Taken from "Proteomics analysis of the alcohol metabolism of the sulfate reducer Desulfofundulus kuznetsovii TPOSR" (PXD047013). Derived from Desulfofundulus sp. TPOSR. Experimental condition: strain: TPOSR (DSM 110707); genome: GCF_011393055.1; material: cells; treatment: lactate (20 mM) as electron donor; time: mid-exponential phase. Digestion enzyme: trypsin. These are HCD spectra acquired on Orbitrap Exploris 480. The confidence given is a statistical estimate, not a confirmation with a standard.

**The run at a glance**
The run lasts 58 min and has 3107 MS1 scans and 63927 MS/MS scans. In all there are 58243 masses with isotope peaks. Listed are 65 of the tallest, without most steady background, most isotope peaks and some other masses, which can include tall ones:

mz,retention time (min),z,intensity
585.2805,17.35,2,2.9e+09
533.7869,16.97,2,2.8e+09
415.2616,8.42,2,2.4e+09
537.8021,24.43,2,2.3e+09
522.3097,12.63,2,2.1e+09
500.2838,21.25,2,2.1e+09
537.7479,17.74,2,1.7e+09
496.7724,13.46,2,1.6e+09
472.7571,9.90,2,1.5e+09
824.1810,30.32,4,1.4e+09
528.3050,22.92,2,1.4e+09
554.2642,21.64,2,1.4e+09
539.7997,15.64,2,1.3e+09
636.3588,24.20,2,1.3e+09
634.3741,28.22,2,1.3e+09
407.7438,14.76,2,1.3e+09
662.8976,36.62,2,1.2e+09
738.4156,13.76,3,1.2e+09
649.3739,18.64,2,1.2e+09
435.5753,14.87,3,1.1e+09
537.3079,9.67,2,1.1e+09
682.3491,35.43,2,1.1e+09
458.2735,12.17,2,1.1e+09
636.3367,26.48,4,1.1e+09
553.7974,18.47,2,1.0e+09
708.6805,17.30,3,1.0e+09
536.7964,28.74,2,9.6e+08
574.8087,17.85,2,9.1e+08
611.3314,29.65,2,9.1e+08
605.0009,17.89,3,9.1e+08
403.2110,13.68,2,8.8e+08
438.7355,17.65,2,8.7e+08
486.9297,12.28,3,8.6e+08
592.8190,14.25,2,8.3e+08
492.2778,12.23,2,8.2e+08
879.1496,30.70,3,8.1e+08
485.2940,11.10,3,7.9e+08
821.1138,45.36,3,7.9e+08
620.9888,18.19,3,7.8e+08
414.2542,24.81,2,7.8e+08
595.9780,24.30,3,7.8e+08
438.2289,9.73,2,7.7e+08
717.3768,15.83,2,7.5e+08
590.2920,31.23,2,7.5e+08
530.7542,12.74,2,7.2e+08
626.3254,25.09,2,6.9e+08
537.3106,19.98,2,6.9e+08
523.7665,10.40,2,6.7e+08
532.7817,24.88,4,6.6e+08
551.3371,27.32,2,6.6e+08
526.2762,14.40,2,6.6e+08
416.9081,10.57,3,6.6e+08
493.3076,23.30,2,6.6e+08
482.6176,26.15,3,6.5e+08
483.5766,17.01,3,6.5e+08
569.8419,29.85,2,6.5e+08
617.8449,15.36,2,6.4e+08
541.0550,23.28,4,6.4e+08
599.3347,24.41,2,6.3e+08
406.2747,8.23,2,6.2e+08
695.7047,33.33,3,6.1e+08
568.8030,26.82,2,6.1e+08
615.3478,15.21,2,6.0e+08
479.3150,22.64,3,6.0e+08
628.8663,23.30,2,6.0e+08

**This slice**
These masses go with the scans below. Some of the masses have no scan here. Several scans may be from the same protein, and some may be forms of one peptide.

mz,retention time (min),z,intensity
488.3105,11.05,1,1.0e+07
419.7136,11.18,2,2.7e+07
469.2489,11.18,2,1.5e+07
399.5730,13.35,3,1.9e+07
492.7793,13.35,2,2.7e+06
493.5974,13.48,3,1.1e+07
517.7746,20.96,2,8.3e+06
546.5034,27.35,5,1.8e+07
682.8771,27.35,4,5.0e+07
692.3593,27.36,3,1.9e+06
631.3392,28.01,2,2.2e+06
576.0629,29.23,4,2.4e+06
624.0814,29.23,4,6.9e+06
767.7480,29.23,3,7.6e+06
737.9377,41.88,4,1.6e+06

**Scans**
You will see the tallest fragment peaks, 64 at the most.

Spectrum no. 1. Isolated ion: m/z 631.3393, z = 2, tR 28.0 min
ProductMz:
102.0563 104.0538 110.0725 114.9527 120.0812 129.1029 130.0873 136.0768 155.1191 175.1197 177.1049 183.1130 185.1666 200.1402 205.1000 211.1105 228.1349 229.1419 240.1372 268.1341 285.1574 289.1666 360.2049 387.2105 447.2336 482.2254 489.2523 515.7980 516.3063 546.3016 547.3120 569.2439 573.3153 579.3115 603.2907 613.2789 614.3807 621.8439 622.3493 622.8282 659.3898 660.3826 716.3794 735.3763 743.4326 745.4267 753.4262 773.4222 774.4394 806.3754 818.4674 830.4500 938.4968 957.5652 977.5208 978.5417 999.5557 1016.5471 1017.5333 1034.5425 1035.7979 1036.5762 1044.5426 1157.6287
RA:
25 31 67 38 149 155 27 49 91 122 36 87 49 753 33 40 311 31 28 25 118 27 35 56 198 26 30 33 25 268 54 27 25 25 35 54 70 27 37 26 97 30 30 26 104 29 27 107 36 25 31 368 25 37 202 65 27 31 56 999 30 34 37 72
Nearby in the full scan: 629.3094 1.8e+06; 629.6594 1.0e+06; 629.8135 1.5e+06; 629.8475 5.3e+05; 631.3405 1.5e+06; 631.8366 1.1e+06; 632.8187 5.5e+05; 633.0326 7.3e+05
Plausible peptides:
* NIGFGNIVSANR	0.99
Ions assigned: 175.1197 -> y1; 289.1666 -> y2; 360.2049 -> y3; 447.2336 -> y4; 546.3016 -> y5; 659.3898 -> y6; 773.4222 -> y7; 830.4500 -> y8; 977.5208 -> y9; 1034.5425 -> y10; 228.1349 -> b2; 285.1574 -> b3; 489.2523 -> b5; 603.2907 -> b6; 716.3794 -> b7; 211.1105 -> b2-NH3; 268.1341 -> b3-NH3; 200.1402 -> a2; 622.8282 -> prec-NH3 2+; 177.1049 -> internal GF-CO; 205.1000 -> internal GF; 120.0812 -> imm F

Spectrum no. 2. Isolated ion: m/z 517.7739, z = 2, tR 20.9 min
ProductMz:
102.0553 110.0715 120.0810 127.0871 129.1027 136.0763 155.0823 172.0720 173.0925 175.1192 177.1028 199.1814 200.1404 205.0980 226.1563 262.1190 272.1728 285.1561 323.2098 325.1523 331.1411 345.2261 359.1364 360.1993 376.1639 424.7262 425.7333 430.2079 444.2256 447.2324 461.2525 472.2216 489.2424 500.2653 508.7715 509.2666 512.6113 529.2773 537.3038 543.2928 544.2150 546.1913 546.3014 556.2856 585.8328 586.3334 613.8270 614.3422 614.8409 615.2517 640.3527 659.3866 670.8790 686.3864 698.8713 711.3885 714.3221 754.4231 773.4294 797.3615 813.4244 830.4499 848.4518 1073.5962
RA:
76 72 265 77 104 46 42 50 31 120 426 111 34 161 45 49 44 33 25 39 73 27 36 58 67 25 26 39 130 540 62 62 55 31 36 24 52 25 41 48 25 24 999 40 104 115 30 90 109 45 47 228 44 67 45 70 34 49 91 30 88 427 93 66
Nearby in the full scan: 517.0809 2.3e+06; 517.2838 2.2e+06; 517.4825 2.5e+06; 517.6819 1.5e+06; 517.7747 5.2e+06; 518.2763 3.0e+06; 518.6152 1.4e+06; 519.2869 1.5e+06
Relative to scan 1, the neutral mass is about 227.13 Da lighter. Recurring here: that scan's y1, y3, y4, y5, y6, y7 and y8. Moved by the same mass: that scan's b5 to 262.1190 (b3 here), b6 to 376.1639 (b4 here), b7 to 489.2424 (b5 here).
Plausible peptides:
* GFGNIVSANR	0.99
Ions assigned: 175.1192 -> y1; 360.1993 -> y3; 447.2324 -> y4; 546.3014 -> y5; 659.3866 -> y6; 773.4294 -> y7; 830.4499 -> y8; 205.0980 -> b2; 262.1190 -> b3; 376.1639 -> b4; 489.2424 -> b5; 430.2079 -> y4-NH3; 529.2773 -> y5-NH3; 813.4244 -> y8-NH3; 359.1364 -> b4-NH3; 472.2216 -> b5-NH3; 177.1028 -> a2; 461.2525 -> a5; 508.7715 -> prec-H2O 2+; 509.2666 -> prec-NH3 2+; 172.0720 -> internal GN; 285.1561 -> internal GNI; 120.0810 -> imm F

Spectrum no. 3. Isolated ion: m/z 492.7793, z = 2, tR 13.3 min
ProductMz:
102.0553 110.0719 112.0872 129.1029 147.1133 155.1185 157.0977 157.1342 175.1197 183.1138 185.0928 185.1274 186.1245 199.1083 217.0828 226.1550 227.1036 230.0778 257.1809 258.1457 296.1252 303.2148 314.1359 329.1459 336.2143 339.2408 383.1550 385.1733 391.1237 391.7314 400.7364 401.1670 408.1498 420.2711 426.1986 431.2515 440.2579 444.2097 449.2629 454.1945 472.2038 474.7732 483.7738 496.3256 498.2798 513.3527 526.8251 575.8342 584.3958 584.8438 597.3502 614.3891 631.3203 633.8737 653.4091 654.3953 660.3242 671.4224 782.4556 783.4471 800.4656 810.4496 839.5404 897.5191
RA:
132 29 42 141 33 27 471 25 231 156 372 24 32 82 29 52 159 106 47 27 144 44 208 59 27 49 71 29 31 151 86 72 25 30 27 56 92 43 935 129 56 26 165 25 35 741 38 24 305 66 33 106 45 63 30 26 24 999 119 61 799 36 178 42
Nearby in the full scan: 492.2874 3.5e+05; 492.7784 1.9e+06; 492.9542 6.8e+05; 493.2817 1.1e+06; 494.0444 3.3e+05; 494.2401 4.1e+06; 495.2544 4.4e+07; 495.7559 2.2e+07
Plausible peptides:
* SPESAPIKR	0.99
Ions assigned: 175.1197 -> y1; 303.2148 -> y2; 513.3527 -> y4; 257.1809 -> y4 2+; 584.3958 -> y5; 671.4224 -> y6; 336.2143 -> y6 2+; 800.4656 -> y7; 400.7364 -> y7 2+; 897.5191 -> y8; 449.2629 -> y8 2+; 185.0928 -> b2; 314.1359 -> b3; 401.1670 -> b4; 472.2038 -> b5; 496.3256 -> y4-NH3; 653.4091 -> y6-H2O; 654.3953 -> y6-NH3; 782.4556 -> y7-H2O; 391.7314 -> y7-H2O 2+; 440.2579 -> y8-H2O 2+; 296.1252 -> b3-H2O; 383.1550 -> b4-H2O; 454.1945 -> b5-H2O; 157.0977 -> a2; 444.2097 -> a5; 483.7738 -> prec-H2O 2+; 199.1083 -> internal PE-CO; 217.0828 -> internal ES; 227.1036 -> internal PE; 339.2408 -> internal PIK; 385.1733 -> internal PESA; 102.0553 -> imm E; 112.0872 -> imm R-NH3

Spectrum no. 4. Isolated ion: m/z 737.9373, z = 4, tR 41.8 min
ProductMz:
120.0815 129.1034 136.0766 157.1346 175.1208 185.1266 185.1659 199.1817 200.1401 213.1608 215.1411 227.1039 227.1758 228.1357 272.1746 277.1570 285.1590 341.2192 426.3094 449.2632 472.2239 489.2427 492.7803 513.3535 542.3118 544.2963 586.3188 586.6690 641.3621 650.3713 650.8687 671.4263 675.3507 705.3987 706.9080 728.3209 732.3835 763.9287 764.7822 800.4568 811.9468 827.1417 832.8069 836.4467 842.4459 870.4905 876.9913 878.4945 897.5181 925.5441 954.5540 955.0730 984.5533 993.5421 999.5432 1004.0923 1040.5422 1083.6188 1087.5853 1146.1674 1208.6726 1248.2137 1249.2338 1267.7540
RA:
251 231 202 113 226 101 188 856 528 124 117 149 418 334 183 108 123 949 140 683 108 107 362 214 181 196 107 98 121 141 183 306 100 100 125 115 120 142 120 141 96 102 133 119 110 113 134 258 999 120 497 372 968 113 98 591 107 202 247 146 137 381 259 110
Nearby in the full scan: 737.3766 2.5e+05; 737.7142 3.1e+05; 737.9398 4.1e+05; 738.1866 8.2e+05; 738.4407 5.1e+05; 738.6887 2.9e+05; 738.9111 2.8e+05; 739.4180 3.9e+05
Compared with scan 3, the neutral mass is about 1964.18 Da heavier. Shared peaks include scan 3's y1, y4, y6, y7, y8 and y8 2+.
Plausible peptides:
* LINIGFGNIVSANRIVAIVSPESAPIKR	0.99
Ions assigned: 175.1208 -> y1; 513.3535 -> y4; 671.4263 -> y6; 800.4568 -> y7; 897.5181 -> y8; 449.2632 -> y8 2+; 984.5533 -> y9; 492.7803 -> y9 2+; 1083.6188 -> y10; 542.3118 -> y10 2+; 1267.7540 -> y12; 954.5540 -> y18 2+; 1004.0923 -> y19 2+; 1146.1674 -> y22 2+; 1248.2137 -> y24 2+; 227.1758 -> b2; 341.2192 -> b3; 925.5441 -> b27 3+; 200.1401 -> y3-NH3 2+; 641.3621 -> b6-NH3; 199.1817 -> a2; 185.1659 -> internal IV-CO; 213.1608 -> internal IV; 227.1039 -> internal PE; 228.1357 -> internal IN; 285.1590 -> internal NIG; 120.0815 -> imm F

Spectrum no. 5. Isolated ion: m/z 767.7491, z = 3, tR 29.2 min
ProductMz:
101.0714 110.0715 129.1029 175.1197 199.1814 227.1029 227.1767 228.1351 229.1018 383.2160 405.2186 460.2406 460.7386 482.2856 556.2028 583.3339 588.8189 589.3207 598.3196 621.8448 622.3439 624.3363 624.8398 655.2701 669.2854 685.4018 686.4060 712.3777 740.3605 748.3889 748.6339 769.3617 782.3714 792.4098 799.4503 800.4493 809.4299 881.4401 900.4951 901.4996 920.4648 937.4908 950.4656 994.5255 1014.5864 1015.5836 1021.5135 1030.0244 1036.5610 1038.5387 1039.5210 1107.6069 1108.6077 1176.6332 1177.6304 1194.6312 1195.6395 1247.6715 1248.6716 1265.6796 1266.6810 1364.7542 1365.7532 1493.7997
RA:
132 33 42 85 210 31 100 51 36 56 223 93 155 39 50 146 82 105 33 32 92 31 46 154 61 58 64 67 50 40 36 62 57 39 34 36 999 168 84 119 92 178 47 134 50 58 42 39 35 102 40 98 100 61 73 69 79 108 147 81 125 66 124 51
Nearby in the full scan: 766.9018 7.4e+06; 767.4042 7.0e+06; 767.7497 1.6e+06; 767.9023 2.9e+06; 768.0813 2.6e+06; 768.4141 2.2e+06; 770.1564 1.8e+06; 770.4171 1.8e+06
Plausible peptides:
* IITDSDHVILSAVQPETVAHR	0.99
Ions assigned: 175.1197 -> y1; 383.2160 -> y3; 482.2856 -> y4; 583.3339 -> y5; 712.3777 -> y6; 809.4299 -> y7; 405.2186 -> y7 2+; 937.4908 -> y8; 1036.5610 -> y9; 227.1767 -> b2; 782.3714 -> b7; 881.4401 -> b8; 994.5255 -> b9; 1107.6069 -> b10; 1194.6312 -> b11; 1265.6796 -> b12; 1364.7542 -> b13; 792.4098 -> y7-NH3; 920.4648 -> y8-NH3; 460.2406 -> y8-H2O 2+; 460.7386 -> y8-NH3 2+; 1176.6332 -> b11-H2O; 588.8189 -> b11-H2O 2+; 1247.6715 -> b12-H2O; 624.3363 -> b12-H2O 2+; 199.1814 -> a2; 227.1029 -> internal PE; 228.1351 -> internal VQ; 101.0714 -> imm Q; 110.0715 -> imm H; 589.3207 -> b11-H2O 2+ isotope; 624.8398 -> b12-H2O 2+ isotope; 1108.6077 -> b10 isotope; 1177.6304 -> b11-H2O isotope; 1195.6395 -> b11 isotope; 1248.6716 -> b12-H2O isotope; 1266.6810 -> b12 isotope

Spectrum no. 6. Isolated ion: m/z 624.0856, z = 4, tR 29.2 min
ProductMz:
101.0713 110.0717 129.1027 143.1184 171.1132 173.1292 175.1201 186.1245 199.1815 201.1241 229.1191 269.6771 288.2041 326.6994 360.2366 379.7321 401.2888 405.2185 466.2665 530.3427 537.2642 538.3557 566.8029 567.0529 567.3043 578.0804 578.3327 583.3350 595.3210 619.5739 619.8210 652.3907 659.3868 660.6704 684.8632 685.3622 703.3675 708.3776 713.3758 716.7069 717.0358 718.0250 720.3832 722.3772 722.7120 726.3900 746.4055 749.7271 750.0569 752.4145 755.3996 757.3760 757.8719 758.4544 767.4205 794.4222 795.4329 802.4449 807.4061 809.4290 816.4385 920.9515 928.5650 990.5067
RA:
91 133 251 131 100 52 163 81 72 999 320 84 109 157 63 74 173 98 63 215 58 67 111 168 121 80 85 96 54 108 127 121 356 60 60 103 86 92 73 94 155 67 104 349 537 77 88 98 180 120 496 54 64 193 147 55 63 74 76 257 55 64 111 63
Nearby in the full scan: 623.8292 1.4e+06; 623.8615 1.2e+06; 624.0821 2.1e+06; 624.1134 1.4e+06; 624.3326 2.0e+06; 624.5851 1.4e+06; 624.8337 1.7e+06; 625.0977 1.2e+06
Plausible peptides:
* AVIITDSDHVILSAVQPETVAHR and a sodium ion in place of a proton (+21.982 Da), position not fixed by the fragments	0.30
* none of these	0.70
Ions assigned: 175.1201 -> y1; 583.3350 -> y5; 809.4290 -> y7; 405.2185 -> y7 2+; 171.1132 -> b2; 722.3772 -> b7; 537.2642 -> b10 2+; 684.8632 -> b13-H2O 2+; 720.3832 -> b14-H2O 2+; 143.1184 -> a2; 619.5739 -> prec-H2O 4+; 619.8210 -> prec-NH3 4+; 101.0713 -> imm Q; 110.0717 -> imm H

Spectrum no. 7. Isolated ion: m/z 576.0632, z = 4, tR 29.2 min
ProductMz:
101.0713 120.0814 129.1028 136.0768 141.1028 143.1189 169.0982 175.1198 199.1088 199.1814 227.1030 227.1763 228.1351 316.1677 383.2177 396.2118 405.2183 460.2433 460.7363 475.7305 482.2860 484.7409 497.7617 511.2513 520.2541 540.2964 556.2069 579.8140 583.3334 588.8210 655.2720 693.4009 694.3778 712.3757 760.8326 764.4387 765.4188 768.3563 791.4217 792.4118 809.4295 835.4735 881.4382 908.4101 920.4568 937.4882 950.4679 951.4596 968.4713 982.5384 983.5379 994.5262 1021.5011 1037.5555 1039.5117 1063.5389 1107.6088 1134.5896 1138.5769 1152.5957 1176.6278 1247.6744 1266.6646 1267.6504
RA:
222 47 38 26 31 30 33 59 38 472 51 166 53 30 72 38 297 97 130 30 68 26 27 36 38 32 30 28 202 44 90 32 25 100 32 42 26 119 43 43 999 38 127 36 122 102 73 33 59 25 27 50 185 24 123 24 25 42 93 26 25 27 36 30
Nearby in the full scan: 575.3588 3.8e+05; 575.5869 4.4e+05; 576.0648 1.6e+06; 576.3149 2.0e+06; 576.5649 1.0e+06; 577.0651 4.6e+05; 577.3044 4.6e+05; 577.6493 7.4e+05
Same neutral mass as scan 5, at another charge and at about the same time. The peaks in common include that scan's y1, y3, y4, y5, y6, y7, y7 2+ and y8.
Plausible peptides:
* IITDSDHVILSAVQPETVAHR	0.99
Ions assigned: 175.1198 -> y1; 383.2177 -> y3; 482.2860 -> y4; 583.3334 -> y5; 712.3757 -> y6; 809.4295 -> y7; 405.2183 -> y7 2+; 937.4882 -> y8; 227.1763 -> b2; 881.4382 -> b8; 994.5262 -> b9; 497.7617 -> b9 2+; 1107.6088 -> b10; 791.4217 -> y7-H2O; 396.2118 -> y7-H2O 2+; 920.4568 -> y8-NH3; 460.2433 -> y8-H2O 2+; 460.7363 -> y8-NH3 2+; 1176.6278 -> b11-H2O; 588.8210 -> b11-H2O 2+; 1247.6744 -> b12-H2O; 199.1814 -> a2; 199.1088 -> internal PE-CO; 227.1030 -> internal PE; 228.1351 -> internal VQ; 101.0713 -> imm Q

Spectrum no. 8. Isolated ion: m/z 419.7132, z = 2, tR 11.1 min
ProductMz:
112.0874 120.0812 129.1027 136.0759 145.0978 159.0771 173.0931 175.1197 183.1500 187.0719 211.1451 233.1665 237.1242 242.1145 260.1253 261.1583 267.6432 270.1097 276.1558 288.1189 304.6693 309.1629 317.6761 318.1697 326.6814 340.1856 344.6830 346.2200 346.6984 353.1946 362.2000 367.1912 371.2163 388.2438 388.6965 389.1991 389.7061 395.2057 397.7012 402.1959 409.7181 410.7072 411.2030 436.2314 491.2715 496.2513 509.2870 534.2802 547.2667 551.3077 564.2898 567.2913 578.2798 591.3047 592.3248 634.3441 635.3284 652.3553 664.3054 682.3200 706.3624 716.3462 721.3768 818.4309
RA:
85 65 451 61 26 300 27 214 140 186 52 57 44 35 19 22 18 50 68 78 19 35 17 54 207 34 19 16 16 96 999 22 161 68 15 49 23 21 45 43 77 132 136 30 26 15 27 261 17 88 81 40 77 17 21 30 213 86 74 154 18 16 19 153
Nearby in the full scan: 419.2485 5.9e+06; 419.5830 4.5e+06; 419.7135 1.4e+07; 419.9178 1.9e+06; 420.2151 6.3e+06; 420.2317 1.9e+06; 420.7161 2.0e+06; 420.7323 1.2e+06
Plausible peptides:
* DATYGRR	0.98
Ions assigned: 175.1197 -> y1; 388.2438 -> y3; 551.3077 -> y4; 276.1558 -> y4 2+; 652.3553 -> y5; 326.6814 -> y5 2+; 362.2000 -> y6 2+; 187.0719 -> b2; 288.1189 -> b3; 664.3054 -> b6; 371.2163 -> y3-NH3; 534.2802 -> y4-NH3; 267.6432 -> y4-NH3 2+; 634.3441 -> y5-H2O; 635.3284 -> y5-NH3; 317.6761 -> y5-H2O 2+; 318.1697 -> y5-NH3 2+; 706.3624 -> y6-NH3; 353.1946 -> y6-H2O 2+; 270.1097 -> b3-H2O; 159.0771 -> a2; 260.1253 -> a3; 410.7072 -> prec-H2O 2+; 411.2030 -> prec-NH3 2+; 145.0978 -> internal AT-CO; 173.0931 -> internal AT; 112.0874 -> imm R-NH3; 136.0759 -> imm Y

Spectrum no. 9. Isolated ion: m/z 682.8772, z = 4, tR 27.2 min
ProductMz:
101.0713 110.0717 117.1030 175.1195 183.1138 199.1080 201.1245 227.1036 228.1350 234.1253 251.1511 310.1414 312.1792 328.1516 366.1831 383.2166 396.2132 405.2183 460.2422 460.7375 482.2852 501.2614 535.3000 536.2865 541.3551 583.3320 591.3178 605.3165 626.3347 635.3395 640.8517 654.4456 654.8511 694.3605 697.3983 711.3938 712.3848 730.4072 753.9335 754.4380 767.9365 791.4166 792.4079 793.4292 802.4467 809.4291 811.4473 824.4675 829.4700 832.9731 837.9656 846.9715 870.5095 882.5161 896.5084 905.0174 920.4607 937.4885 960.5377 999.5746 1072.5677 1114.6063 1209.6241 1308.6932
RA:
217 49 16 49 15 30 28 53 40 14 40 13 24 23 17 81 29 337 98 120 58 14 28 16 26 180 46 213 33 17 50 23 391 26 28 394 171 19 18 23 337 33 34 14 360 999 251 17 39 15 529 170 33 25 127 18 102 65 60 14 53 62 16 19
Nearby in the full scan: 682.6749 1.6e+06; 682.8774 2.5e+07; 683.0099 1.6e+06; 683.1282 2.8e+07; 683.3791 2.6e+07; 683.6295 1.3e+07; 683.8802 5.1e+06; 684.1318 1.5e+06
Compared with scan 5, the neutral mass is about 427.25 Da heavier. Shared peaks include scan 5's y1, y3, y4, y5, y7, y7 2+ and y8. Moved by the same mass: scan 5's b7 to 1209.6241 (b11 here), b8 to 1308.6932 (b12 here).
Plausible peptides:
* TRAVIITDSDHVILSAVQPETVAHR	0.99
Ions assigned: 175.1195 -> y1; 312.1792 -> y2; 383.2166 -> y3; 482.2852 -> y4; 583.3320 -> y5; 809.4291 -> y7; 405.2183 -> y7 2+; 937.4885 -> y8; 591.3178 -> y16 3+; 870.5095 -> b8; 1072.5677 -> b10; 1209.6241 -> b11; 605.3165 -> b11 2+; 1308.6932 -> b12; 654.8511 -> b12 2+; 711.3938 -> b13 2+; 767.9365 -> b14 2+; 811.4473 -> b15 2+; 846.9715 -> b16 2+; 896.5084 -> b17 2+; 960.5377 -> b18 2+; 694.3605 -> y6-H2O; 791.4166 -> y7-H2O; 792.4079 -> y7-NH3; 396.2132 -> y7-H2O 2+; 920.4607 -> y8-NH3; 460.2422 -> y8-H2O 2+; 460.7375 -> y8-NH3 2+; 802.4467 -> b15-H2O 2+; 837.9656 -> b16-H2O 2+; 183.1138 -> internal LS-H2O; 199.1080 -> internal PE-CO; 201.1245 -> internal LS; 227.1036 -> internal PE; 228.1350 -> internal VQ; 310.1414 -> internal PET-H2O; 328.1516 -> internal PET; 101.0713 -> imm Q; 110.0717 -> imm H

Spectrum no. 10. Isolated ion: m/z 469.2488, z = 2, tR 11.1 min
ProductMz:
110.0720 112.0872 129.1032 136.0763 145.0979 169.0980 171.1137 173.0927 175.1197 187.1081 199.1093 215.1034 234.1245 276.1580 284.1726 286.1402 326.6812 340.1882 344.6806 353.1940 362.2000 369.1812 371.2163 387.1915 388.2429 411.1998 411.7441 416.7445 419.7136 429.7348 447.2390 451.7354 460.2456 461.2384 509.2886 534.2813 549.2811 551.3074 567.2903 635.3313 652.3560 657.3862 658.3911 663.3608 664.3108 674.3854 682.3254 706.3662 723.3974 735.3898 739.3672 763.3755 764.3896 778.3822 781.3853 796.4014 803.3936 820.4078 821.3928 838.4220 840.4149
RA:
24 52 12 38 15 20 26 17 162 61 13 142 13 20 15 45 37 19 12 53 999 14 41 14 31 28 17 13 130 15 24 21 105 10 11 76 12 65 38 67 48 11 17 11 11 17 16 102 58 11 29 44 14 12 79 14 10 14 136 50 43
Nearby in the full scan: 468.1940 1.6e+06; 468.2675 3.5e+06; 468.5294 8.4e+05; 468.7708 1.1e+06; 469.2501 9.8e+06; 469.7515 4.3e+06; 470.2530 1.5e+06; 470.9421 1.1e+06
Against scan 8, the neutral mass is about 99.07 Da heavier. The two peak together, so the shorter may have broken off the longer in the ion source. Shared peaks include that scan's y1, y3, y4, y4 2+, y5, y5 2+ and y6 2+. Shifted by that mass: scan 8's b2 to 286.1402 (b3 here), b3 to 387.1915 (b4 here), b6 to 763.3755 (b7 here).
Plausible peptides:
* VDATYGRR	0.99
Ions assigned: 175.1197 -> y1; 388.2429 -> y3; 551.3074 -> y4; 276.1580 -> y4 2+; 652.3560 -> y5; 326.6812 -> y5 2+; 723.3974 -> y6; 362.2000 -> y6 2+; 838.4220 -> y7; 419.7136 -> y7 2+; 215.1034 -> b2; 286.1402 -> b3; 387.1915 -> b4; 763.3755 -> b7; 371.2163 -> y3-NH3; 534.2813 -> y4-NH3; 635.3313 -> y5-NH3; 706.3662 -> y6-NH3; 353.1940 -> y6-H2O 2+; 820.4078 -> y7-H2O; 821.3928 -> y7-NH3; 411.1998 -> y7-NH3 2+; 369.1812 -> b4-H2O; 187.1081 -> a2; 460.2456 -> prec-H2O 2+; 145.0979 -> internal AT-CO; 173.0927 -> internal AT; 112.0872 -> imm R-NH3; 136.0763 -> imm Y

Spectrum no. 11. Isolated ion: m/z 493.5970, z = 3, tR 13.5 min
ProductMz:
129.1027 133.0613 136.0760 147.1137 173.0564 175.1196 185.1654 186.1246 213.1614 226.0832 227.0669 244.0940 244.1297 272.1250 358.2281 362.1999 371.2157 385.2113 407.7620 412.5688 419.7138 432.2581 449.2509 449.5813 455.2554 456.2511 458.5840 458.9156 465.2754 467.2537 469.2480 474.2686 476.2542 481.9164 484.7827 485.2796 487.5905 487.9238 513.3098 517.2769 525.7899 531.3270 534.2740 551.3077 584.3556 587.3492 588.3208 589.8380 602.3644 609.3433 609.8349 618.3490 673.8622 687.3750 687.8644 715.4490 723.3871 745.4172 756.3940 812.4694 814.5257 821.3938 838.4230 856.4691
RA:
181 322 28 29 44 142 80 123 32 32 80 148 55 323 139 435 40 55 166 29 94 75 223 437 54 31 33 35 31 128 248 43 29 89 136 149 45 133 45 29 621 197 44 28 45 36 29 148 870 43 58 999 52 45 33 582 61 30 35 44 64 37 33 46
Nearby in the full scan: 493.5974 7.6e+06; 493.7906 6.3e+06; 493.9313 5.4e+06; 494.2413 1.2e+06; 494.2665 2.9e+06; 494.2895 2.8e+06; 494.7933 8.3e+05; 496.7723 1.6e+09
Against scan 10, this peptide measures about 541.29 Da heavier. Shared peaks include that scan's y1, y4, y6, y6 2+, y7 and y7 2+. Moved by the same mass: that scan's b2 to 756.3940 (b7 here).
Plausible peptides:
* DQGKLVDATYGRR	0.99
Ions assigned: 175.1196 -> y1; 551.3077 -> y4; 723.3871 -> y6; 362.1999 -> y6 2+; 838.4230 -> y7; 419.7138 -> y7 2+; 469.2480 -> y8 2+; 525.7899 -> y9 2+; 589.8380 -> y10 2+; 618.3490 -> y11 2+; 412.5688 -> y11 3+; 455.2554 -> y12 3+; 244.0940 -> b2; 756.3940 -> b7; 371.2157 -> y3-NH3; 821.3938 -> y7-NH3; 517.2769 -> y9-NH3 2+; 609.3433 -> y11-H2O 2+; 609.8349 -> y11-NH3 2+; 673.8622 -> y12-NH3 2+; 226.0832 -> b2-H2O; 227.0669 -> b2-NH3; 487.5905 -> prec-H2O 3+; 487.9238 -> prec-NH3 3+; 185.1654 -> internal LV-CO; 186.1246 -> internal GK; 213.1614 -> internal LV; 136.0760 -> imm Y

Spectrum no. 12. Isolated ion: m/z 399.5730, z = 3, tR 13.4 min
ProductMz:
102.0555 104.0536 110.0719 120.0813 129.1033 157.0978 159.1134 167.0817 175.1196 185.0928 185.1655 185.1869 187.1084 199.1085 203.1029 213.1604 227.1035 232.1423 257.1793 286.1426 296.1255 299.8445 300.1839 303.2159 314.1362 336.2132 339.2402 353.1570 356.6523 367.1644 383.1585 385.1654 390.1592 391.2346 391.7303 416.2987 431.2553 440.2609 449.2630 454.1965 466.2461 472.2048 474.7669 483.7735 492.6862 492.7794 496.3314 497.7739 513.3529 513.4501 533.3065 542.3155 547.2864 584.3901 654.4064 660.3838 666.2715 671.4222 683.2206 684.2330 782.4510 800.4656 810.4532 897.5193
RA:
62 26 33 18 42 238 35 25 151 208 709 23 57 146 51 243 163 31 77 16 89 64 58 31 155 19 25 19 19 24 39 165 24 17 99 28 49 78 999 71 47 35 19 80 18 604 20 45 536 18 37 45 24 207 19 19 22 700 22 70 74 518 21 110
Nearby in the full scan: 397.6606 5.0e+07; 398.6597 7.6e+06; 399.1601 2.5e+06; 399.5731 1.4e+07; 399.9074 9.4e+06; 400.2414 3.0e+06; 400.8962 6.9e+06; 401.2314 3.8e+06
Compared with scan 3, this peptide measures about 212.15 Da heavier. The two peak together, so the shorter may have broken off the longer in the ion source. The peaks in common include scan 3's y4, y4 2+, y5, y6, y6 2+, y7, y8 and y8 2+.
Plausible peptides:
* IVSPESAPIKR	0.99
Ions assigned: 175.1196 -> y1; 303.2159 -> y2; 416.2987 -> y3; 513.3529 -> y4; 257.1793 -> y4 2+; 584.3901 -> y5; 671.4222 -> y6; 336.2132 -> y6 2+; 800.4656 -> y7; 897.5193 -> y8; 449.2630 -> y8 2+; 299.8445 -> y8 3+; 492.7794 -> y9 2+; 542.3155 -> y10 2+; 213.1604 -> b2; 496.3314 -> y4-NH3; 782.4510 -> y7-H2O; 391.7303 -> y7-H2O 2+; 440.2609 -> y8-H2O 2+; 483.7735 -> y9-H2O 2+; 533.3065 -> y10-H2O 2+; 185.1655 -> a2; 157.0978 -> internal SP-CO; 159.1134 -> internal VS-CO; 167.0817 -> internal SP-H2O; 185.0928 -> internal SP; 187.1084 -> internal VS; 199.1085 -> internal PE-CO; 227.1035 -> internal PE; 296.1255 -> internal SPE-H2O; 314.1362 -> internal SPE; 339.2402 -> internal PIK; 102.0555 -> imm E

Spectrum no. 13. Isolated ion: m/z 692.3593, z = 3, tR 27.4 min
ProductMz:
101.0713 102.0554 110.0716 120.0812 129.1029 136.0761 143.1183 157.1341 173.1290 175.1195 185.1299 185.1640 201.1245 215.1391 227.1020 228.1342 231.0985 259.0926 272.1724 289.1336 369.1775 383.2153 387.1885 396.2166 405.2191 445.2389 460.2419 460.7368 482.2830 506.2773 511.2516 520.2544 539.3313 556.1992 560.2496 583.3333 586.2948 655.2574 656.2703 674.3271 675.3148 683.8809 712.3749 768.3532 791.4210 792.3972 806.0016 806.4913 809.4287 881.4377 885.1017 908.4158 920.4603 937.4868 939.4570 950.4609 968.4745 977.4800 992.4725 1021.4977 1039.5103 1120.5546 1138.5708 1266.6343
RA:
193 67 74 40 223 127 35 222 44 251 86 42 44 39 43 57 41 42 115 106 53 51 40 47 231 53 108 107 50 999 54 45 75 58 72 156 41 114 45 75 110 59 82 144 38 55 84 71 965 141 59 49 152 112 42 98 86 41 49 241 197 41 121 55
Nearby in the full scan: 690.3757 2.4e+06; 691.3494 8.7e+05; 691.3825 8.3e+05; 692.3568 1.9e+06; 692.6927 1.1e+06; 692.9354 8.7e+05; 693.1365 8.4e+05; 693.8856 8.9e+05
Compared with scan 7, the neutral mass is about 226.17 Da lighter. Recurring here: scan 7's y1, y3, y4, y5, y6, y7, y7 2+ and y8. Shifted by that mass: scan 7's b9 to 768.3532 (b7 here), b10 to 881.4377 (b8 here).
Plausible peptides:
* TDSDHVILSAVQPETVAHR	0.99
Ions assigned: 175.1195 -> y1; 383.2153 -> y3; 482.2830 -> y4; 583.3333 -> y5; 712.3749 -> y6; 809.4287 -> y7; 405.2191 -> y7 2+; 937.4868 -> y8; 556.1992 -> b5; 768.3532 -> b7; 881.4377 -> b8; 968.4745 -> b9; 1039.5103 -> b10; 520.2544 -> b10 2+; 1138.5708 -> b11; 1266.6343 -> b12; 791.4210 -> y7-H2O; 792.3972 -> y7-NH3; 396.2166 -> y7-H2O 2+; 920.4603 -> y8-NH3; 460.2419 -> y8-H2O 2+; 460.7368 -> y8-NH3 2+; 950.4609 -> b9-H2O; 1021.4977 -> b10-H2O; 511.2516 -> b10-H2O 2+; 1120.5546 -> b11-H2O; 173.1290 -> internal LS-CO; 201.1245 -> internal LS; 227.1020 -> internal PE; 228.1342 -> internal VQ; 231.0985 -> internal ET; 101.0713 -> imm Q; 102.0554 -> imm E; 110.0716 -> imm H

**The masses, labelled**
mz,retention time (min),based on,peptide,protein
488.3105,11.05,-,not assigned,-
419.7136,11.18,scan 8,DATYGRR,Putative regulatory protein SAMN02745219_00477 (A0A1M6BQF0)
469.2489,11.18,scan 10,VDATYGRR,Putative regulatory protein SAMN02745219_00477 (A0A1M6BQF0)
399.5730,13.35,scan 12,IVSPESAPIKR,Putative regulatory protein SAMN02745219_00477 (A0A1M6BQF0)
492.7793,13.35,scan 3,SPESAPIKR,Putative regulatory protein SAMN02745219_00477 (A0A1M6BQF0)
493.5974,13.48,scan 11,DQGKLVDATYGRR,Putative regulatory protein SAMN02745219_00477 (A0A1M6BQF0)
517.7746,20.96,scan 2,GFGNIVSANR,Putative regulatory protein SAMN02745219_00477 (A0A1M6BQF0)
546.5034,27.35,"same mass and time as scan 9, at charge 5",TRAVIITDSDHVILSAVQPETVAHR,Putative regulatory protein SAMN02745219_00477 (A0A1M6BQF0)
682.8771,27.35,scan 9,TRAVIITDSDHVILSAVQPETVAHR,Putative regulatory protein SAMN02745219_00477 (A0A1M6BQF0)
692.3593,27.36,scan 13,TDSDHVILSAVQPETVAHR,Putative regulatory protein SAMN02745219_00477 (A0A1M6BQF0)
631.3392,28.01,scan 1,NIGFGNIVSANR,Putative regulatory protein SAMN02745219_00477 (A0A1M6BQF0)
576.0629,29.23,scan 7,IITDSDHVILSAVQPETVAHR,Putative regulatory protein SAMN02745219_00477 (A0A1M6BQF0)
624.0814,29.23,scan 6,"AVIITDSDHVILSAVQPETVAHR, carrying a sodium ion in place of a proton (+21.982 Da) at an undetermined site (only a guess)","Putative regulatory protein SAMN02745219_00477 (A0A1M6BQF0), if the peptide is right"
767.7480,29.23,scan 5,IITDSDHVILSAVQPETVAHR,Putative regulatory protein SAMN02745219_00477 (A0A1M6BQF0)
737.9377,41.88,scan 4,LINIGFGNIVSANRIVAIVSPESAPIKR,Putative regulatory protein SAMN02745219_00477 (A0A1M6BQF0)

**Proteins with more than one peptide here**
- Scans 1, 2, 3, 4, 5, 7, 8, 9, 10, 11, 12 and 13: 11 peptides of Putative regulatory protein SAMN02745219_00477 (SAMN02745219_00477, A0A1M6BQF0, Desulfofundulus thermosubterraneus). These scans cover residues 5-32 and 39-76 of its 93 residues. Scan 6 may belong here too.